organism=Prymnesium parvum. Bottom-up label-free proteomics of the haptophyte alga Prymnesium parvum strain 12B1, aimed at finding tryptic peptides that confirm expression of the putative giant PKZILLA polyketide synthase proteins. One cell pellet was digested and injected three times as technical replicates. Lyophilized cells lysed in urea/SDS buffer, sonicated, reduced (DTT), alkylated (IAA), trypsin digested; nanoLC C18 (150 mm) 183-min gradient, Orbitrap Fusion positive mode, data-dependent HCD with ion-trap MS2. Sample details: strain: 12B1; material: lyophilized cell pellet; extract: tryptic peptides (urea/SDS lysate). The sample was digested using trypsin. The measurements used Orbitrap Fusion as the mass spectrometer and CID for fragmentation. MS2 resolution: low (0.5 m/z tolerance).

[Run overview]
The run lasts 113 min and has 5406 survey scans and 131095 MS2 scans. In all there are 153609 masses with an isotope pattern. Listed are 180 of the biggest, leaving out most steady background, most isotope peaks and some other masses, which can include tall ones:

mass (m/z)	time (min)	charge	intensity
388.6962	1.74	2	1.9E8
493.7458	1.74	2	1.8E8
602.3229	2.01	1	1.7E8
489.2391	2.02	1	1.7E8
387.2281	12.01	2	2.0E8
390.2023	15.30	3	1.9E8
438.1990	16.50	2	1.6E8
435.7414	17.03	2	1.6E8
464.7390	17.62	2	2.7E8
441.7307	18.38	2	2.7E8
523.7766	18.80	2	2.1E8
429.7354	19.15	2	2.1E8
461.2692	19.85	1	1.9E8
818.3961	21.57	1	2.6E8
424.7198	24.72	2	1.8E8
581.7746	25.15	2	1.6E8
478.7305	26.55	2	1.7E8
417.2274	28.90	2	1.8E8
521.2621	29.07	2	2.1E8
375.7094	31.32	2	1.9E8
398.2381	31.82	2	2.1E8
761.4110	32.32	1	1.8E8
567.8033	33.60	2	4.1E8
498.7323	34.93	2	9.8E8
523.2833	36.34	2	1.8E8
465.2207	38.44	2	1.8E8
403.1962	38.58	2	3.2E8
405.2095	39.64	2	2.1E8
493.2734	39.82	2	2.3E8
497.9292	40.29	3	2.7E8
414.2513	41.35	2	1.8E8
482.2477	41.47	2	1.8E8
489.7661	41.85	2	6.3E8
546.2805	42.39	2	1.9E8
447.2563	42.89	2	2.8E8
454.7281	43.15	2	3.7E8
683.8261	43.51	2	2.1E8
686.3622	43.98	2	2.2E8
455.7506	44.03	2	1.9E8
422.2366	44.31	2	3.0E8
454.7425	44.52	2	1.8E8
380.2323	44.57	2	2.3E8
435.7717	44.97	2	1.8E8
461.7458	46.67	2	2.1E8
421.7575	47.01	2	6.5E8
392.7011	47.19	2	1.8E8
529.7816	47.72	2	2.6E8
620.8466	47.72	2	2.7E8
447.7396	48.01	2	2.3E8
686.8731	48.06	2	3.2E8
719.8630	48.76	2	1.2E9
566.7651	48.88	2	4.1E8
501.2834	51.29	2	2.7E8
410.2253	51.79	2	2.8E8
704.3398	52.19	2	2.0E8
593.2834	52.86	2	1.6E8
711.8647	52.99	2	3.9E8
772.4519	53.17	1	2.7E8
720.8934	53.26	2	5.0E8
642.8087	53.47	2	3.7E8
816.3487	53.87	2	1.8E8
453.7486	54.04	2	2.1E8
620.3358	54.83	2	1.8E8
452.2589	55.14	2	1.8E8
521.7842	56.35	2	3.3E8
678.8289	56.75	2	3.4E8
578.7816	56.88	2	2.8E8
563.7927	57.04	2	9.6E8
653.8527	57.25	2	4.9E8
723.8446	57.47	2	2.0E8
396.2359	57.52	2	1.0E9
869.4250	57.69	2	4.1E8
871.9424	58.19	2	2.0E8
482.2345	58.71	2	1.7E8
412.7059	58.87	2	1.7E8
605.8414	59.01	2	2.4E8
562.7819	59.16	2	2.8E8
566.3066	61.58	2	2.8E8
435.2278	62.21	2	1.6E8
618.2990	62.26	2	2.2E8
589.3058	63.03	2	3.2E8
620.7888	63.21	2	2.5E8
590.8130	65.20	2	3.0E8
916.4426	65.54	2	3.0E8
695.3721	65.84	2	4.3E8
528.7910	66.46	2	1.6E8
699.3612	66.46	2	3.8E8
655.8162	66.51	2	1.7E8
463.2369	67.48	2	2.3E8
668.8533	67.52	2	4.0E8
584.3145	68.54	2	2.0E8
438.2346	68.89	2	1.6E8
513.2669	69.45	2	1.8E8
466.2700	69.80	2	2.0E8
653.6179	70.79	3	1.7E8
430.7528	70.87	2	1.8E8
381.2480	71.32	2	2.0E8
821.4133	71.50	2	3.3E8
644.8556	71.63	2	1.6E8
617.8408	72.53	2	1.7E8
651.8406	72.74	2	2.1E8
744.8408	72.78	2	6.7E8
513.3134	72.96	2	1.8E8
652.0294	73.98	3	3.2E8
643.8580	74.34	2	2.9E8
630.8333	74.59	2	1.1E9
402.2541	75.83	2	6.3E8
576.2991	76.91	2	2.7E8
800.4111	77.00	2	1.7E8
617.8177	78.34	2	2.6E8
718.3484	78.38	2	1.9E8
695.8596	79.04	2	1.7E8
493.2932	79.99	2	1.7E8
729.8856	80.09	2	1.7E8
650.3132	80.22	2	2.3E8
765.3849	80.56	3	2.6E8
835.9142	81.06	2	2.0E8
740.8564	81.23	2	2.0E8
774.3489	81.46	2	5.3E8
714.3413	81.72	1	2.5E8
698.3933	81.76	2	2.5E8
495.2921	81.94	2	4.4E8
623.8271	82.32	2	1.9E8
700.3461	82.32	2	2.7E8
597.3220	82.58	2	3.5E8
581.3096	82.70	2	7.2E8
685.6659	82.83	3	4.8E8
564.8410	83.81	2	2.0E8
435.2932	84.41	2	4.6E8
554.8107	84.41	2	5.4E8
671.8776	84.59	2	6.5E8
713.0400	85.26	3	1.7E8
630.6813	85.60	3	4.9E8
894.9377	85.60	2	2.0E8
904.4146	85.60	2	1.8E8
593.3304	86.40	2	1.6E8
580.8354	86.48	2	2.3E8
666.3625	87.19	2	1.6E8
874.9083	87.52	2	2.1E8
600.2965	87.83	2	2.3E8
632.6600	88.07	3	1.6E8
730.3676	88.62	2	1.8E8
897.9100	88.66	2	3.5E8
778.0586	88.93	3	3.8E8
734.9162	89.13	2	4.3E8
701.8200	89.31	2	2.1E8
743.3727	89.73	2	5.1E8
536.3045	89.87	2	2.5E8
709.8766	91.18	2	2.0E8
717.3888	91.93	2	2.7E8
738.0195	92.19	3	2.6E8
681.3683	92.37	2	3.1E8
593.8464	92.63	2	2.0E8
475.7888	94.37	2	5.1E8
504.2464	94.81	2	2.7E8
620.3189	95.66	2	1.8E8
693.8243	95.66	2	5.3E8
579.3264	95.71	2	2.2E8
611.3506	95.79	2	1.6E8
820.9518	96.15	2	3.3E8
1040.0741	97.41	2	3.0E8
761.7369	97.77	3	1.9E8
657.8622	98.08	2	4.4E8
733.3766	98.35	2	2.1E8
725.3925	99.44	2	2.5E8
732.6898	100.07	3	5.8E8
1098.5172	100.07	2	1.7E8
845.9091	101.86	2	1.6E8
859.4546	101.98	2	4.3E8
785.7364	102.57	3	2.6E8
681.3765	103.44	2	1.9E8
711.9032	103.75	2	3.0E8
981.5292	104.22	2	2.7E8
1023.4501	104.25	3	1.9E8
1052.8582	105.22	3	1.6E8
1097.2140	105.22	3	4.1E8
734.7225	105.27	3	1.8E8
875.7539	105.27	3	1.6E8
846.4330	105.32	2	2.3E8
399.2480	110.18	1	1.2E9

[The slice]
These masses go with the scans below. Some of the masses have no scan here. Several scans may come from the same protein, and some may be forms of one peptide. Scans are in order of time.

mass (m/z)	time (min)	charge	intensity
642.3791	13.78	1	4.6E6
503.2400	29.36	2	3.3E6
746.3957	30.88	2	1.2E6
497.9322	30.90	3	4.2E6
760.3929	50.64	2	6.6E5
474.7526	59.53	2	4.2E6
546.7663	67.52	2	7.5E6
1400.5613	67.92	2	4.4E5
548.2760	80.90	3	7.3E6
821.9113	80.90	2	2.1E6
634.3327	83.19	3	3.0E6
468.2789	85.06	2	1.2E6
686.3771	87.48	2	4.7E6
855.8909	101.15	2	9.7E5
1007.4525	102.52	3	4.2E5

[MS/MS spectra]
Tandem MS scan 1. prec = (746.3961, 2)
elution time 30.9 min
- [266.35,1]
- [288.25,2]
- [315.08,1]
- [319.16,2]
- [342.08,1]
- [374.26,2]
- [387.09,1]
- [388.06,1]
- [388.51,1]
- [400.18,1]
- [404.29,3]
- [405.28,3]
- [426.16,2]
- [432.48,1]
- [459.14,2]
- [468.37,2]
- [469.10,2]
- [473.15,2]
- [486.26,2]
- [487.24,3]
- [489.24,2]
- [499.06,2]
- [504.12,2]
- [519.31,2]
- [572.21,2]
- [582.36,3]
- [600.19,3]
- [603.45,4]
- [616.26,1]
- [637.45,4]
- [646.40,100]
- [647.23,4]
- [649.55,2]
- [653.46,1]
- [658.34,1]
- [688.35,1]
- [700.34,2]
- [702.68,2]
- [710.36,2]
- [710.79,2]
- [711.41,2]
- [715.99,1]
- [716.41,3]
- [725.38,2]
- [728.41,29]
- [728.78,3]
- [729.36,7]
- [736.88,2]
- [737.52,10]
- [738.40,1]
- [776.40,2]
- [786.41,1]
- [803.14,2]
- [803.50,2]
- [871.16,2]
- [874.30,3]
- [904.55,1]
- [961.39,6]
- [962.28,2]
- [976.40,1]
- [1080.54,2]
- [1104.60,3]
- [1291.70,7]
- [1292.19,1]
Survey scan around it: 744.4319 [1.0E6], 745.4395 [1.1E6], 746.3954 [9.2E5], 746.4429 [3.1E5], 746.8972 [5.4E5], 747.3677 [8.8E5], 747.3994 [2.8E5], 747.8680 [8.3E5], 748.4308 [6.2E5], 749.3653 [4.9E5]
Top candidate: TVPGGHQVINTPSGK
Match probability: 0.90
Fragment ions: 489.24 [y5], 603.45 [y6], 637.45 [y13-H2O 2+], 646.40 [y13 2+], 716.41 [y7], 737.52 [precursor-H2O 2+], 1104.60 [b11], 1291.70 [y13]

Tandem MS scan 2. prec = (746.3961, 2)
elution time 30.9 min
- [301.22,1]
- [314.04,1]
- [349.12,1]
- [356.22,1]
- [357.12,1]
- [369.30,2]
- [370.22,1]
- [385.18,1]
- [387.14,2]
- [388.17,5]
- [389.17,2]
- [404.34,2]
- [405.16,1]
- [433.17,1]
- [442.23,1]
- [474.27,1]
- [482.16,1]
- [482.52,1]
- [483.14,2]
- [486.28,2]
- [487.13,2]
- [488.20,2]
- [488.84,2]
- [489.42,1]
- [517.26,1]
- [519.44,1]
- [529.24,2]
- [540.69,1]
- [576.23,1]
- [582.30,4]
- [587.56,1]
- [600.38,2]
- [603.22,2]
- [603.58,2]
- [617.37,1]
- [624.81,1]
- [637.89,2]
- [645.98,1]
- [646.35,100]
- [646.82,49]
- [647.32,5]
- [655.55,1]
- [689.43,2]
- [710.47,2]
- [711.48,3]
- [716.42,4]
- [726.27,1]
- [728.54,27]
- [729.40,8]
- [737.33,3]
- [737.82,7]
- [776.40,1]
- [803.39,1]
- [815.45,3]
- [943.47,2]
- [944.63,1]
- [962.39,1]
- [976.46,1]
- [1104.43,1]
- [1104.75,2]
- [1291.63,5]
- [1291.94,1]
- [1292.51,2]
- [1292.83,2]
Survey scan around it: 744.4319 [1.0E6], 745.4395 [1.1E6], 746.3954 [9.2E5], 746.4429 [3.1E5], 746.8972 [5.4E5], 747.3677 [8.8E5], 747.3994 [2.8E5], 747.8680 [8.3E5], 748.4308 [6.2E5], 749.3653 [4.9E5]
The same precursor as scan 1 and at about the same time. Recurring here: that scan's y6, y7, y13 and y13 2+.
Top candidate: TVPGGHQVINTPSGK
Match probability: 0.99
Fragment ions: 388.17 [y4], 603.22 [y6], 646.35 [y13 2+], 716.42 [y7], 737.33 [precursor-H2O 2+], 815.45 [y8], 943.47 [y9], 944.63 [y9 isotope], 1291.63 [y13]

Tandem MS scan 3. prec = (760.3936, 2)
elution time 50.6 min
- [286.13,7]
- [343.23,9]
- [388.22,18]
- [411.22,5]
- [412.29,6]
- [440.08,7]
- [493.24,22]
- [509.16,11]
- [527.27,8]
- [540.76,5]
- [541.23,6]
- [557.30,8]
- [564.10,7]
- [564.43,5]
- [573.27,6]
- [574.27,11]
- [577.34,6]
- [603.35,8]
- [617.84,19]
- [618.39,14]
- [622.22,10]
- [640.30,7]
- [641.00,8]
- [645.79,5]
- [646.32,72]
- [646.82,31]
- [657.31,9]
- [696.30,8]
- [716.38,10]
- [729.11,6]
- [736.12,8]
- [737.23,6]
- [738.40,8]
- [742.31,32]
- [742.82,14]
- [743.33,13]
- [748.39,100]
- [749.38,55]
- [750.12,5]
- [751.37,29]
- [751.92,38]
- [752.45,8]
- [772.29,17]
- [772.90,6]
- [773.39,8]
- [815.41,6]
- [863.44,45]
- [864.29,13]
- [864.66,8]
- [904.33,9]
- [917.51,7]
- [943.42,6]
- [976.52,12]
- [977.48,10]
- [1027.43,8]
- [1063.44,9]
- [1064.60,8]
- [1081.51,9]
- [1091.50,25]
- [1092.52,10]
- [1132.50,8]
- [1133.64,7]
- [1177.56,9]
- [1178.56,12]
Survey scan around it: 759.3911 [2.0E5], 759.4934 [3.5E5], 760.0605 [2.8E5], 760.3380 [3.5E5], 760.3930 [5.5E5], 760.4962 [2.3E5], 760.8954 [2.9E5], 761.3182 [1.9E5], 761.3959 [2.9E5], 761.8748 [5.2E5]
Against scan 1, the neutral mass is about 27.99 Da heavier. Shared peaks include that scan's y6, y7 and y13 2+. Moved by the same mass: scan 1's b11 to 1132.50.
Top candidate: (+27.99)-TVPGGHQVINTPSGK
Match probability: 0.90
Fragment ions: 388.22 [y4], 412.29 [a5], 440.08 [b5], 540.76 [y10 2+], 577.34 [b6], 603.35 [y6], 646.32 [y13 2+], 716.38 [y7], 751.37 [precursor-H2O 2+], 815.41 [y8], 917.51 [b9], 943.42 [y9], 1132.50 [b11], 1133.64 [b11 isotope], 1177.56 [y12-NH3]

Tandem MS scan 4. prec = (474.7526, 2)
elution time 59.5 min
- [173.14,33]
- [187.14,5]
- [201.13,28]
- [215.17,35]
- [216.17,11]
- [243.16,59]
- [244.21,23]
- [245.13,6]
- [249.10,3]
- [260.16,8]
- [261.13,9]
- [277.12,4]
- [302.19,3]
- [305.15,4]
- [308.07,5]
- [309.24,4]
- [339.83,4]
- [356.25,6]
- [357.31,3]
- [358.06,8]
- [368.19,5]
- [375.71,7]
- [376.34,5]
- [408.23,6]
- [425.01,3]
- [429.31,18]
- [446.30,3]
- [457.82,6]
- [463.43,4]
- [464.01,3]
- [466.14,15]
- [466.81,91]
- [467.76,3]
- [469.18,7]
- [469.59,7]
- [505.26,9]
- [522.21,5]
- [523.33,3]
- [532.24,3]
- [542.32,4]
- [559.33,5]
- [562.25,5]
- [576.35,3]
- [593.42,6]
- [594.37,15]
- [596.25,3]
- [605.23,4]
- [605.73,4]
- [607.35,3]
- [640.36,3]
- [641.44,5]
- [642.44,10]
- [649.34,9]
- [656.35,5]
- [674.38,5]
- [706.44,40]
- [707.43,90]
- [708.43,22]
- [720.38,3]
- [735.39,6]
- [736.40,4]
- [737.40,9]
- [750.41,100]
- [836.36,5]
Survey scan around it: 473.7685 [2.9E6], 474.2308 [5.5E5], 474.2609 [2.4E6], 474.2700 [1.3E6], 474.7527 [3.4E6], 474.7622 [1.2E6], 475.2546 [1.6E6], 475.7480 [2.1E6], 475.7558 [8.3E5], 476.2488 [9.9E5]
Top candidate: LELADYPK
Match probability: 0.95
Fragment ions: 215.17 [a2], 243.16 [b2], 356.25 [b3], 466.14 [precursor-H2O 2+], 505.26 [y4-NH3], 522.21 [y4], 542.32 [b5], 576.35 [y5-NH3], 593.42 [y5], 706.44 [y6]

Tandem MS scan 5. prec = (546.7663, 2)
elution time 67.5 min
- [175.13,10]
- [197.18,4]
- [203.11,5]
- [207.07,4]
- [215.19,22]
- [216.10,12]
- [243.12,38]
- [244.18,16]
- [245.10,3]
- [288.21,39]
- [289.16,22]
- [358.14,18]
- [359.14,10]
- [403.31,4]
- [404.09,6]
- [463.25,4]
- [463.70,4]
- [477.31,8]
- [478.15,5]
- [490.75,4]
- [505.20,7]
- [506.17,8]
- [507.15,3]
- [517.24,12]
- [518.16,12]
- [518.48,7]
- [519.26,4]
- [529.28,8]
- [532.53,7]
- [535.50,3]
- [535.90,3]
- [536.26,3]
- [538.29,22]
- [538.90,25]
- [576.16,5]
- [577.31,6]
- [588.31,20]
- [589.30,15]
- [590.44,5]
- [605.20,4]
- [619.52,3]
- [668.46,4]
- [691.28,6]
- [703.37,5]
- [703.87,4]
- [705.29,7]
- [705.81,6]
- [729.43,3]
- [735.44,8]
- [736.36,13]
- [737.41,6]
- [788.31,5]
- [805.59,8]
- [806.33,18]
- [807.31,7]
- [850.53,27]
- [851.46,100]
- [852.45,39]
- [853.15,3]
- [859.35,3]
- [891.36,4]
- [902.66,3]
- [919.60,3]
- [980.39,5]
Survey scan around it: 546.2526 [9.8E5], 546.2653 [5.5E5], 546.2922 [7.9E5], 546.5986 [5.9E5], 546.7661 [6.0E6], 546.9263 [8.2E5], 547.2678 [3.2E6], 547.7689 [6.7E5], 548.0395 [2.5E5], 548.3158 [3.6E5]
Top candidate: LEDFANDIR
Match probability: 0.99
Fragment ions: 175.13 [y1], 215.19 [a2], 243.12 [b2], 288.21 [y2], 358.14 [b3], 403.31 [y3], 505.20 [b4], 517.24 [y4], 588.31 [y5], 735.44 [y6], 788.31 [b7-NH3], 850.53 [y7]

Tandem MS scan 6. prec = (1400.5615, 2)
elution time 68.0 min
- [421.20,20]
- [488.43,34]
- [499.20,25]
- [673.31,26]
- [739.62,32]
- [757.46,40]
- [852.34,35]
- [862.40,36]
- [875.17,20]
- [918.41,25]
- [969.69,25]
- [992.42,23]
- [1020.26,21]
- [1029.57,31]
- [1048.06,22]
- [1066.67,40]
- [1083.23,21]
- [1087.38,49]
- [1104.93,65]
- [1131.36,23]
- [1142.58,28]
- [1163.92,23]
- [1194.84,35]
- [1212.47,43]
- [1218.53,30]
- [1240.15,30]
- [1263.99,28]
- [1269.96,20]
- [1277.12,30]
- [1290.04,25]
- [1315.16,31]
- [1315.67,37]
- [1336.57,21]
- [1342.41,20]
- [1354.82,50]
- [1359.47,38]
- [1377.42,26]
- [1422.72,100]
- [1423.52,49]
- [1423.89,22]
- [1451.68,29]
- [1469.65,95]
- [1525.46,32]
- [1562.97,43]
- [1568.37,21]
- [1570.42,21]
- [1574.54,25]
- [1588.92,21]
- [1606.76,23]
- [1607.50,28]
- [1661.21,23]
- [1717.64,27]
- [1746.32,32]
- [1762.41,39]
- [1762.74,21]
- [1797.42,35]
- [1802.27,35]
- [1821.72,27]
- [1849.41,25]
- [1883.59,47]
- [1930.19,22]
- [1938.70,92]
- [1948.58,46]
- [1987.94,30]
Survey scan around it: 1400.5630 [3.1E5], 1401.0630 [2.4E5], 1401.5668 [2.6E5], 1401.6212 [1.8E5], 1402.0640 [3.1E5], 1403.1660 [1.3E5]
Top candidate: GTDEAEGSDGFQHGGEC(+57.02)VDIDSASMTK
Match probability: 0.90
Fragment ions: 739.62 [y7], 852.34 [y8], 862.40 [b9], 1066.67 [y10], 1163.92 [y22 2+], 1263.99 [y24 2+], 1277.12 [b25 2+], 1451.68 [y14-H2O], 1469.65 [y14], 1574.54 [b16], 1606.76 [y15], 1717.64 [b17-NH3], 1938.70 [y18], 1948.58 [b19]

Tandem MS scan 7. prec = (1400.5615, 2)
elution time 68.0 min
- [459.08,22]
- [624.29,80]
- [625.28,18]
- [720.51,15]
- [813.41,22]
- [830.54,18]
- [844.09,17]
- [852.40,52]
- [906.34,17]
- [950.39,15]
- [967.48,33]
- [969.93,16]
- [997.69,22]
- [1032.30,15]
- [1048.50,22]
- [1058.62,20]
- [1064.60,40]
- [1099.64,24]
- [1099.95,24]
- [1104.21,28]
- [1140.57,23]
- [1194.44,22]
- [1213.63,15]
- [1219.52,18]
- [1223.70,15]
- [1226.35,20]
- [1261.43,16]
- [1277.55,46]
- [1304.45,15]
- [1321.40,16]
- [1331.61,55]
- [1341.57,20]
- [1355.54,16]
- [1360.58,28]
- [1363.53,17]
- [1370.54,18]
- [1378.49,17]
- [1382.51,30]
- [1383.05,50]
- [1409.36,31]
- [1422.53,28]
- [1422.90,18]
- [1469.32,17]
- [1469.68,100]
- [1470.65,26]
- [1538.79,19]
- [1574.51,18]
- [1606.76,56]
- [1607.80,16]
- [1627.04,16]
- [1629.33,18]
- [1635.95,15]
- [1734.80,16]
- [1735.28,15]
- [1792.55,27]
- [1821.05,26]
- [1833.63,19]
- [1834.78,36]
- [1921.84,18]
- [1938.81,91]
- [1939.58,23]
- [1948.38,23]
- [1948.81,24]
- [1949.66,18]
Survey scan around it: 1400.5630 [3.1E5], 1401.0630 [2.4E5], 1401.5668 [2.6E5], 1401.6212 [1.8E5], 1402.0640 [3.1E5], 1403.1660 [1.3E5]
The same precursor as scan 6 and at about the same time. Shared peaks include scan 6's b16, b19, y8, y14, y15 and y18.
Top candidate: GTDEAEGSDGFQHGGEC(+57.02)VDIDSASMTK
Match probability: 0.90
Fragment ions: 624.29 [y6], 625.28 [y6 isotope], 852.40 [y8], 950.39 [y9-NH3], 967.48 [y9], 969.93 [y18 2+], 1048.50 [y10-H2O or b11-H2O], 1099.95 [y21 2+], 1194.44 [b12], 1331.61 [b13], 1355.54 [y12], 1360.58 [a14], 1370.54 [b14-H2O], 1469.68 [y14], 1470.65 [y14 isotope], 1574.51 [b16], 1606.76 [y15], 1607.80 [y15 isotope], 1734.80 [y16], 1833.63 [b18], 1921.84 [y18-NH3], 1938.81 [y18], 1948.81 [b19], 1949.66 [b19 isotope]

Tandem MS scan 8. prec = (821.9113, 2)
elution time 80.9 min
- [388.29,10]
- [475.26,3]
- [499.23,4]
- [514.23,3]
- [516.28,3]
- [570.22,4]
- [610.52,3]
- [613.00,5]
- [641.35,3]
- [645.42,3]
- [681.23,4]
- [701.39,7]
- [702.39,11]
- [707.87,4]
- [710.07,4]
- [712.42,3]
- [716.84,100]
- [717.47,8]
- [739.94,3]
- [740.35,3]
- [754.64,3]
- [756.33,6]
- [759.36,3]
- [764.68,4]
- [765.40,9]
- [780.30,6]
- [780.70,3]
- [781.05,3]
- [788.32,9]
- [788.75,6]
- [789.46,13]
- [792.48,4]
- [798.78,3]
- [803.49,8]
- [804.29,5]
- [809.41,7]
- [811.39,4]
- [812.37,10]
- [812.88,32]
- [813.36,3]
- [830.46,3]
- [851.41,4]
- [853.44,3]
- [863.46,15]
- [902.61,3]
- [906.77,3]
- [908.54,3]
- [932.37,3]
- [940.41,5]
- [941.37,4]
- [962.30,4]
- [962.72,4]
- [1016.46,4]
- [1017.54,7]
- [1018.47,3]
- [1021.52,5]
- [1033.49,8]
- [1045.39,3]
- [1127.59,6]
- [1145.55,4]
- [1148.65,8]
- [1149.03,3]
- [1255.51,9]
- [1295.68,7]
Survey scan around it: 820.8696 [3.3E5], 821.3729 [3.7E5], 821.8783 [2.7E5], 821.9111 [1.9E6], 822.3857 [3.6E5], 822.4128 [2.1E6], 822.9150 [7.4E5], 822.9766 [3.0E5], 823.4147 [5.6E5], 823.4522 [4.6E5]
Top candidate: LPHFDAVAFEQPSGK
Match probability: 0.99
Fragment ions: 388.29 [y4], 516.28 [y5], 645.42 [y6], 716.84 [y13 2+], 765.40 [y14 2+], 792.48 [y7], 812.88 [precursor-H2O 2+], 851.41 [b8], 863.46 [y8], 1033.49 [y10], 1127.59 [b10], 1148.65 [y11], 1255.51 [b11], 1295.68 [y12]

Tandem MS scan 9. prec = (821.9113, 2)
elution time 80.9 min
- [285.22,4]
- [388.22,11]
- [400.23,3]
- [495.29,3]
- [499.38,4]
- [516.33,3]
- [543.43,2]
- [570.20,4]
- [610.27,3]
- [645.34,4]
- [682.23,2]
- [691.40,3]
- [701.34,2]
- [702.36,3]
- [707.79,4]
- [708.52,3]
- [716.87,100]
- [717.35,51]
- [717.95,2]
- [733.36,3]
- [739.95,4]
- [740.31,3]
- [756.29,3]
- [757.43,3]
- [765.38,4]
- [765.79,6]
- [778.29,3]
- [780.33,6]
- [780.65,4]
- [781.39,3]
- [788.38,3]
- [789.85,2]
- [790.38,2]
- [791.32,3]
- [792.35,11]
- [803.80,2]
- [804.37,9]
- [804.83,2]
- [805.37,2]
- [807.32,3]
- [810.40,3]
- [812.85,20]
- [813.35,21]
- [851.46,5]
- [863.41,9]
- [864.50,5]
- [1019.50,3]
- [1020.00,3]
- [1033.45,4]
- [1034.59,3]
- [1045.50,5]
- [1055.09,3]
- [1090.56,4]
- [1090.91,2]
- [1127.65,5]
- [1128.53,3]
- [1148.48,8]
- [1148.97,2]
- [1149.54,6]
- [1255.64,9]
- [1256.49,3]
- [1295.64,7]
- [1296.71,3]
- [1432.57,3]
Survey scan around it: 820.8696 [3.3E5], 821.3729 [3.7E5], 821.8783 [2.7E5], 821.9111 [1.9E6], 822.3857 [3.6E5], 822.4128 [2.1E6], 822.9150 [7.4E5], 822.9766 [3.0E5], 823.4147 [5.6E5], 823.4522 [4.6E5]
The same precursor as scan 8 and at about the same time. Recurring here: scan 8's y6, y7, y8, y10, y11, y12, y13 2+ and y14 2+.
Top candidate: LPHFDAVAFEQPSGK
Match probability: 0.99
Fragment ions: 388.22 [y4], 495.29 [b4], 516.33 [y5], 610.27 [b5], 645.34 [y6], 716.87 [y13 2+], 765.38 [y14 2+], 780.33 [b7], 792.35 [y7], 812.85 [precursor-H2O 2+], 851.46 [b8], 863.41 [y8], 864.50 [y8 isotope], 1033.45 [y10], 1034.59 [y10 isotope], 1127.65 [b10], 1128.53 [b10 isotope], 1148.48 [y11], 1255.64 [b11], 1256.49 [b11 isotope], 1295.64 [y12], 1296.71 [y12 isotope]

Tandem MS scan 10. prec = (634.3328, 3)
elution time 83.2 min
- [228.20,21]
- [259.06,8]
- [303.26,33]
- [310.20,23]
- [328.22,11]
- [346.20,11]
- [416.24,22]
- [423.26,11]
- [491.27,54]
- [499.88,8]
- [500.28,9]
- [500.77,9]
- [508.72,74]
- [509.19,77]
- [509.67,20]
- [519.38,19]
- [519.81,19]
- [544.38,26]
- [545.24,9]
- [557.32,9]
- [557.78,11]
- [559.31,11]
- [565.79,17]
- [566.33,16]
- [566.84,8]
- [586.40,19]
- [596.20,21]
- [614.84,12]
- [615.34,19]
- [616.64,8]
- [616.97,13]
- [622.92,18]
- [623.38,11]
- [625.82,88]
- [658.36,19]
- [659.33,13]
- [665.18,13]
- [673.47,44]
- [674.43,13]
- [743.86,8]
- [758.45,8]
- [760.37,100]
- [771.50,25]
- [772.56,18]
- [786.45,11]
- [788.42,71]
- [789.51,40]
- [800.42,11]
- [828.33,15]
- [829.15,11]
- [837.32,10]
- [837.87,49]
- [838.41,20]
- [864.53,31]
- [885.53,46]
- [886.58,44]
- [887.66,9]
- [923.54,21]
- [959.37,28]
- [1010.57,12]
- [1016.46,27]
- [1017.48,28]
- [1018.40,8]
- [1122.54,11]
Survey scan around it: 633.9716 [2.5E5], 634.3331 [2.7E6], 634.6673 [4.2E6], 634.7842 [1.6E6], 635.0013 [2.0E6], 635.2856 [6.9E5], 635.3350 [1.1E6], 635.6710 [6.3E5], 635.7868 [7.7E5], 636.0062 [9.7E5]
Top candidate: VKPSFVLNPMDEQLQR
Match probability: 0.99
Fragment ions: 228.20 [b2], 303.26 [y2], 416.24 [y3], 499.88 [y8-H2O 2+], 509.19 [y8 2+], 544.38 [y4], 545.24 [y4 isotope], 559.31 [b5], 565.79 [y9 2+], 614.84 [b11 2+], 658.36 [b6], 673.47 [y5], 674.43 [y5 isotope], 743.86 [b13 2+], 771.50 [b7], 788.42 [y6], 789.51 [y6 isotope], 800.42 [b14 2+], 837.87 [y14 2+], 885.53 [b8], 1016.46 [y8]

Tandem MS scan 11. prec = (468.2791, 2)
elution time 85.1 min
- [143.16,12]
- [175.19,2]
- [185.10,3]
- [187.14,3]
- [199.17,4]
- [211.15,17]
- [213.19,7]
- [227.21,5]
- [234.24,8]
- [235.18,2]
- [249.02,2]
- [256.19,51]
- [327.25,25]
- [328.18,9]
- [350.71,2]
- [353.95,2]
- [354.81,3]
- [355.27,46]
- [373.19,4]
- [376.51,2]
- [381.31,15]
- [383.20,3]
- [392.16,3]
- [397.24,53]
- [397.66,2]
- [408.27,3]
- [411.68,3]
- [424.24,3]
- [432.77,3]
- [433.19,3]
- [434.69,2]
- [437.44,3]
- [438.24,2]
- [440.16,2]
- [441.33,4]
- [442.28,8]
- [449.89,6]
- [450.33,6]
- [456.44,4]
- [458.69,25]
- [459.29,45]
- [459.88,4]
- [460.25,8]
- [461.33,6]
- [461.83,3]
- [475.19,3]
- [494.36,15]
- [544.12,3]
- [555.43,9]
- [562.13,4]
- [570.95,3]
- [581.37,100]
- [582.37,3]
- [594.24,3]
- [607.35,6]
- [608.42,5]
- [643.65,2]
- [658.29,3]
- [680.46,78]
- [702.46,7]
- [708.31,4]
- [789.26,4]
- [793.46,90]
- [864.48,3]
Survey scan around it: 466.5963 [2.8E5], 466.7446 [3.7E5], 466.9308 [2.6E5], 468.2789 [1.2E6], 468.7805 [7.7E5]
Top candidate: AALVSLFSK
Match probability: 0.99
Fragment ions: 143.16 [b2], 234.24 [y2], 256.19 [b3], 327.25 [a4], 355.27 [b4], 381.31 [y3], 397.24 [y7 2+], 442.28 [b5], 459.29 [precursor-H2O 2+], 494.36 [y4], 555.43 [b6], 581.37 [y5], 582.37 [y5 isotope], 680.46 [y6], 702.46 [b7], 793.46 [y7], 864.48 [y8]

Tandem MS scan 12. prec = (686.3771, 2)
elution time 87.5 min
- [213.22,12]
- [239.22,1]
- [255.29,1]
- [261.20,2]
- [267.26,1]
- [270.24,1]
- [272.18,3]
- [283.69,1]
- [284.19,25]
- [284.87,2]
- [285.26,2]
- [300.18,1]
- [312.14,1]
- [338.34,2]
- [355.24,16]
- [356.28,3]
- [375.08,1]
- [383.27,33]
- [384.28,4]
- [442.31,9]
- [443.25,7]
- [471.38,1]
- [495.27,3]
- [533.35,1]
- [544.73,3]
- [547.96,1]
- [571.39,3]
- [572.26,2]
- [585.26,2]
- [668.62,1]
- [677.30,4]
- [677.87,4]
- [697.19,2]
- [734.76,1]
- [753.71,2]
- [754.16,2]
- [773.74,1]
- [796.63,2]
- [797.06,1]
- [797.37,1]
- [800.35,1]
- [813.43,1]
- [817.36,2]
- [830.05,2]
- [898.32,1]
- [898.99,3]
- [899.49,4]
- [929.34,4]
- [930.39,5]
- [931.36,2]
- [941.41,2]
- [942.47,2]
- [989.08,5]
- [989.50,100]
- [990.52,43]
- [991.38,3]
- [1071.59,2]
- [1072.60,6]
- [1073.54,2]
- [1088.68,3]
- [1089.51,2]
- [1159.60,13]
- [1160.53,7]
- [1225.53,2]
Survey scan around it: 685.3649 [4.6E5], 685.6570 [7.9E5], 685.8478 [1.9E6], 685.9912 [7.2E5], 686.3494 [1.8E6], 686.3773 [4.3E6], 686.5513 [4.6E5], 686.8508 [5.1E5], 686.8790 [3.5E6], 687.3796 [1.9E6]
Top candidate: VIAVPMDLGTVEK
Match probability: 0.85
Fragment ions: 213.22 [b2], 284.19 [b3], 355.24 [a4], 383.27 [b4], 384.28 [b4 isotope], 495.27 [y9 2+], 533.35 [y5], 544.73 [y10 2+], 571.39 [y11-H2O 2+], 677.30 [precursor-H2O 2+], 989.50 [y9], 990.52 [y9 isotope], 1071.59 [y10-NH3], 1088.68 [y10], 1089.51 [y10 isotope], 1159.60 [y11], 1160.53 [y11 isotope]

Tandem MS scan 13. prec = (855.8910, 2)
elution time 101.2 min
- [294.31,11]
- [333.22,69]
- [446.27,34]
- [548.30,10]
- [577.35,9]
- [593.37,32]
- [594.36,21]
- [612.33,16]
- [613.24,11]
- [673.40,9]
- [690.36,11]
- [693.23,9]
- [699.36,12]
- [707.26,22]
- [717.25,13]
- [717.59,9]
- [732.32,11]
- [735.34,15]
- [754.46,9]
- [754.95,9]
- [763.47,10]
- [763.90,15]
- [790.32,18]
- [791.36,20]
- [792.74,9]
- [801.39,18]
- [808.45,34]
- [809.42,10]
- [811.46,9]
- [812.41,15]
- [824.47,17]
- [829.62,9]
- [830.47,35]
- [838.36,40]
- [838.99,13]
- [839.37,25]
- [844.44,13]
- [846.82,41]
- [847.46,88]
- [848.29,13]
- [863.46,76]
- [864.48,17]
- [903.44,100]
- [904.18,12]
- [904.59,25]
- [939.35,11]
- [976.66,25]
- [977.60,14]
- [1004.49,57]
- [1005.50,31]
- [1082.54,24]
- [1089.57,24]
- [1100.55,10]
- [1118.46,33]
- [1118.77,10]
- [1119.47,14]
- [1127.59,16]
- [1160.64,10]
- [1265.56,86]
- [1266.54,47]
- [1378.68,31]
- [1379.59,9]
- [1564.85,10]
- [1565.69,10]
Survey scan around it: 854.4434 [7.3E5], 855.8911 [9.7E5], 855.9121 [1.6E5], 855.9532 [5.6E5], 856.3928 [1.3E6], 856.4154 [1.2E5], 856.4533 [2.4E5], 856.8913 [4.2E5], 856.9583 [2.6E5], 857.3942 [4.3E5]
Top candidate: NAFIFNTPDSM(+15.99)YFK
Match probability: 0.99
Fragment ions: 294.31 [y2], 333.22 [b3], 446.27 [b4], 593.37 [b5], 673.40 [y5-H2O], 690.36 [b6-NH3], 707.26 [b6], 763.47 [y12 2+], 791.36 [b7-NH3], 808.45 [b7], 809.42 [b7 isotope], 846.82 [precursor-H2O 2+], 903.44 [y7], 1004.49 [y8], 1005.50 [y8 isotope], 1089.57 [b10-H2O], 1100.55 [y9-H2O], 1118.46 [y9], 1265.56 [y10], 1266.54 [y10 isotope], 1378.68 [y11], 1379.59 [y11 isotope], 1564.85 [b13], 1565.69 [b13 isotope]

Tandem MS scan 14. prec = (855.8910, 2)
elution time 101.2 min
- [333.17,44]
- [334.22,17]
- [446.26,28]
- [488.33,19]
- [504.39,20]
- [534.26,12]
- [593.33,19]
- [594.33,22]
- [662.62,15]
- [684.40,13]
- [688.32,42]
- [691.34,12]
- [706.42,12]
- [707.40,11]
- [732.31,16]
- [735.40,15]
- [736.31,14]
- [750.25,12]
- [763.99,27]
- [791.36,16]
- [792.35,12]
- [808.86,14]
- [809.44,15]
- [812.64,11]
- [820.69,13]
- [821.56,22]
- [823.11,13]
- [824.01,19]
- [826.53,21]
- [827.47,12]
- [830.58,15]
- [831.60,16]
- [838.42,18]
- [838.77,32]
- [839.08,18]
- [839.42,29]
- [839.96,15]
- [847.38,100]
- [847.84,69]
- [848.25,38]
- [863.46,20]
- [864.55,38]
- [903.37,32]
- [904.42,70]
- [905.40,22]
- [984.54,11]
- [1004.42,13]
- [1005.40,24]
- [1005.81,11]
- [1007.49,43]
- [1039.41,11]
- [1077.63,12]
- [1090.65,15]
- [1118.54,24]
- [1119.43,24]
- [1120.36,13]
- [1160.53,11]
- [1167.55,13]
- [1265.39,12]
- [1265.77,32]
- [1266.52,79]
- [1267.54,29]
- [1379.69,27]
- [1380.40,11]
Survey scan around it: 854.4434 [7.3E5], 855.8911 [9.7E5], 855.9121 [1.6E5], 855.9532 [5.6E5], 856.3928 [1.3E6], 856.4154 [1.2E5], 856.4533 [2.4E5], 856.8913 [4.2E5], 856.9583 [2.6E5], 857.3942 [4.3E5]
The same precursor as scan 13 and at about the same time. Shared peaks include scan 13's b3, b4, b5, b6, y7, y8, y9 and y10.
Top candidate: NAFIFNTPDSM(+15.99)YFK
Match probability: 0.99
Fragment ions: 333.17 [b3], 446.26 [b4], 593.33 [b5], 691.34 [y5], 707.40 [b6], 791.36 [b7-NH3], 847.38 [precursor-H2O 2+], 847.84 [precursor-NH3 2+], 903.37 [y7], 1004.42 [y8], 1118.54 [y9], 1265.77 [y10]

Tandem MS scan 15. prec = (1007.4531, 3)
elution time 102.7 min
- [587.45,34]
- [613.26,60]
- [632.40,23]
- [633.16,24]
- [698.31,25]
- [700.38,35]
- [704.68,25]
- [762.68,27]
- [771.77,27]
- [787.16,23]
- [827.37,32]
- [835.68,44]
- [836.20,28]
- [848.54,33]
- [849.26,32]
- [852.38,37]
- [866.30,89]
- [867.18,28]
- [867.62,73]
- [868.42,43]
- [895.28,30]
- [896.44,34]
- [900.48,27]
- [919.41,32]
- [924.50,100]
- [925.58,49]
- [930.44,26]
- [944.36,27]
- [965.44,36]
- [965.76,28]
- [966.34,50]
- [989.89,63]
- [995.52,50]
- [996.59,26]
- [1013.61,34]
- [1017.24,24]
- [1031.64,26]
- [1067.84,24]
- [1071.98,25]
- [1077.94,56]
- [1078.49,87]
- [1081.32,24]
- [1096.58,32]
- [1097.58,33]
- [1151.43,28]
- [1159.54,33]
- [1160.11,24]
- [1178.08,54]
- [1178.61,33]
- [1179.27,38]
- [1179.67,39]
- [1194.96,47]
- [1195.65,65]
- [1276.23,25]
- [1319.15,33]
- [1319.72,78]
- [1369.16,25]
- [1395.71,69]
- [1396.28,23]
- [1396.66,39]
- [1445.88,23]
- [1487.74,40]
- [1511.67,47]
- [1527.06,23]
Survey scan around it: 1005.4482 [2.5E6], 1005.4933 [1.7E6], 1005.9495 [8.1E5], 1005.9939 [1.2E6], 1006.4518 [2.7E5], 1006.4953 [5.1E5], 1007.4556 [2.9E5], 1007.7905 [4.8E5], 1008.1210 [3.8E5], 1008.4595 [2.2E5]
Top candidate: AFAGEGVAYFPAQSNDPTC(+57.02)LGYAC(+57.02)NIAR
Match probability: 0.90
Fragment ions: 632.40 [b7], 924.50 [y8], 925.58 [y8 isotope], 995.52 [b10-H2O or y18-H2O 2+], 1013.61 [b10], 1077.94 [y19 2+ or b21 2+], 1194.96 [y21 2+ or b23 2+], 1395.71 [y12]

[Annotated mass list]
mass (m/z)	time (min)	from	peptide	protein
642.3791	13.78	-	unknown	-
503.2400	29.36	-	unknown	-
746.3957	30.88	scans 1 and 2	TVPGGHQVINTPSGK	Glucosylceramidase (A0AB34J2U4)
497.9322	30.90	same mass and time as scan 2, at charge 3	TVPGGHQVINTPSGK	Glucosylceramidase (A0AB34J2U4)
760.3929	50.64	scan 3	(+27.99)-TVPGGHQVINTPSGK	Glucosylceramidase (A0AB34J2U4)
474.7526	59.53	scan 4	LELADYPK	Bromo domain-containing protein (A0AB34JBA4)
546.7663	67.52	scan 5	LEDFANDIR	Bromo domain-containing protein (A0AB34JBA4)
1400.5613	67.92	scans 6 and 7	GTDEAEGSDGFQHGGEC(+57.02)VDIDSASMTK	Glucosylceramidase (A0AB34J2U4)
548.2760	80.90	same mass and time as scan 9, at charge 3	LPHFDAVAFEQPSGK	Glucosylceramidase (A0AB34J2U4)
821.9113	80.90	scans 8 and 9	LPHFDAVAFEQPSGK	Glucosylceramidase (A0AB34J2U4)
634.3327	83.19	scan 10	VKPSFVLNPMDEQLQR	Bromo domain-containing protein (A0AB34JBA4)
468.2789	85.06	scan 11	AALVSLFSK	Thymus-specific serine protease (A0AB34JA10)
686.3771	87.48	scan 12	VIAVPMDLGTVEK	Bromo domain-containing protein (A0AB34JBA4)
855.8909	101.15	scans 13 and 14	NAFIFNTPDSM(+15.99)YFK	Bromo domain-containing protein (A0AB34JBA4)
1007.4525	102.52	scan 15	AFAGEGVAYFPAQSNDPTC(+57.02)LGYAC(+57.02)NIAR	Thymus-specific serine protease (A0AB34JA10)

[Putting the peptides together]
- Scans 1, 2, 3, 6, 7, 8 and 9: 3 peptides of Glucosylceramidase (AB1Y20_005708, A0AB34J2U4). These scans cover residues 476-502, 520-534 and 604-618 of its 753 residues.
- Scans 4, 5, 10, 12, 13 and 14: 5 peptides of Bromo domain-containing protein (AB1Y20_002754, A0AB34JBA4). These scans cover residues 55-70, 127-135, 140-153 and 212-232 of its 377 residues.
- Scans 11 and 15: 2 peptides of Thymus-specific serine protease (AB1Y20_002044, A0AB34JA10). These scans cover residues 246-254 and 271-298 of its 495 residues.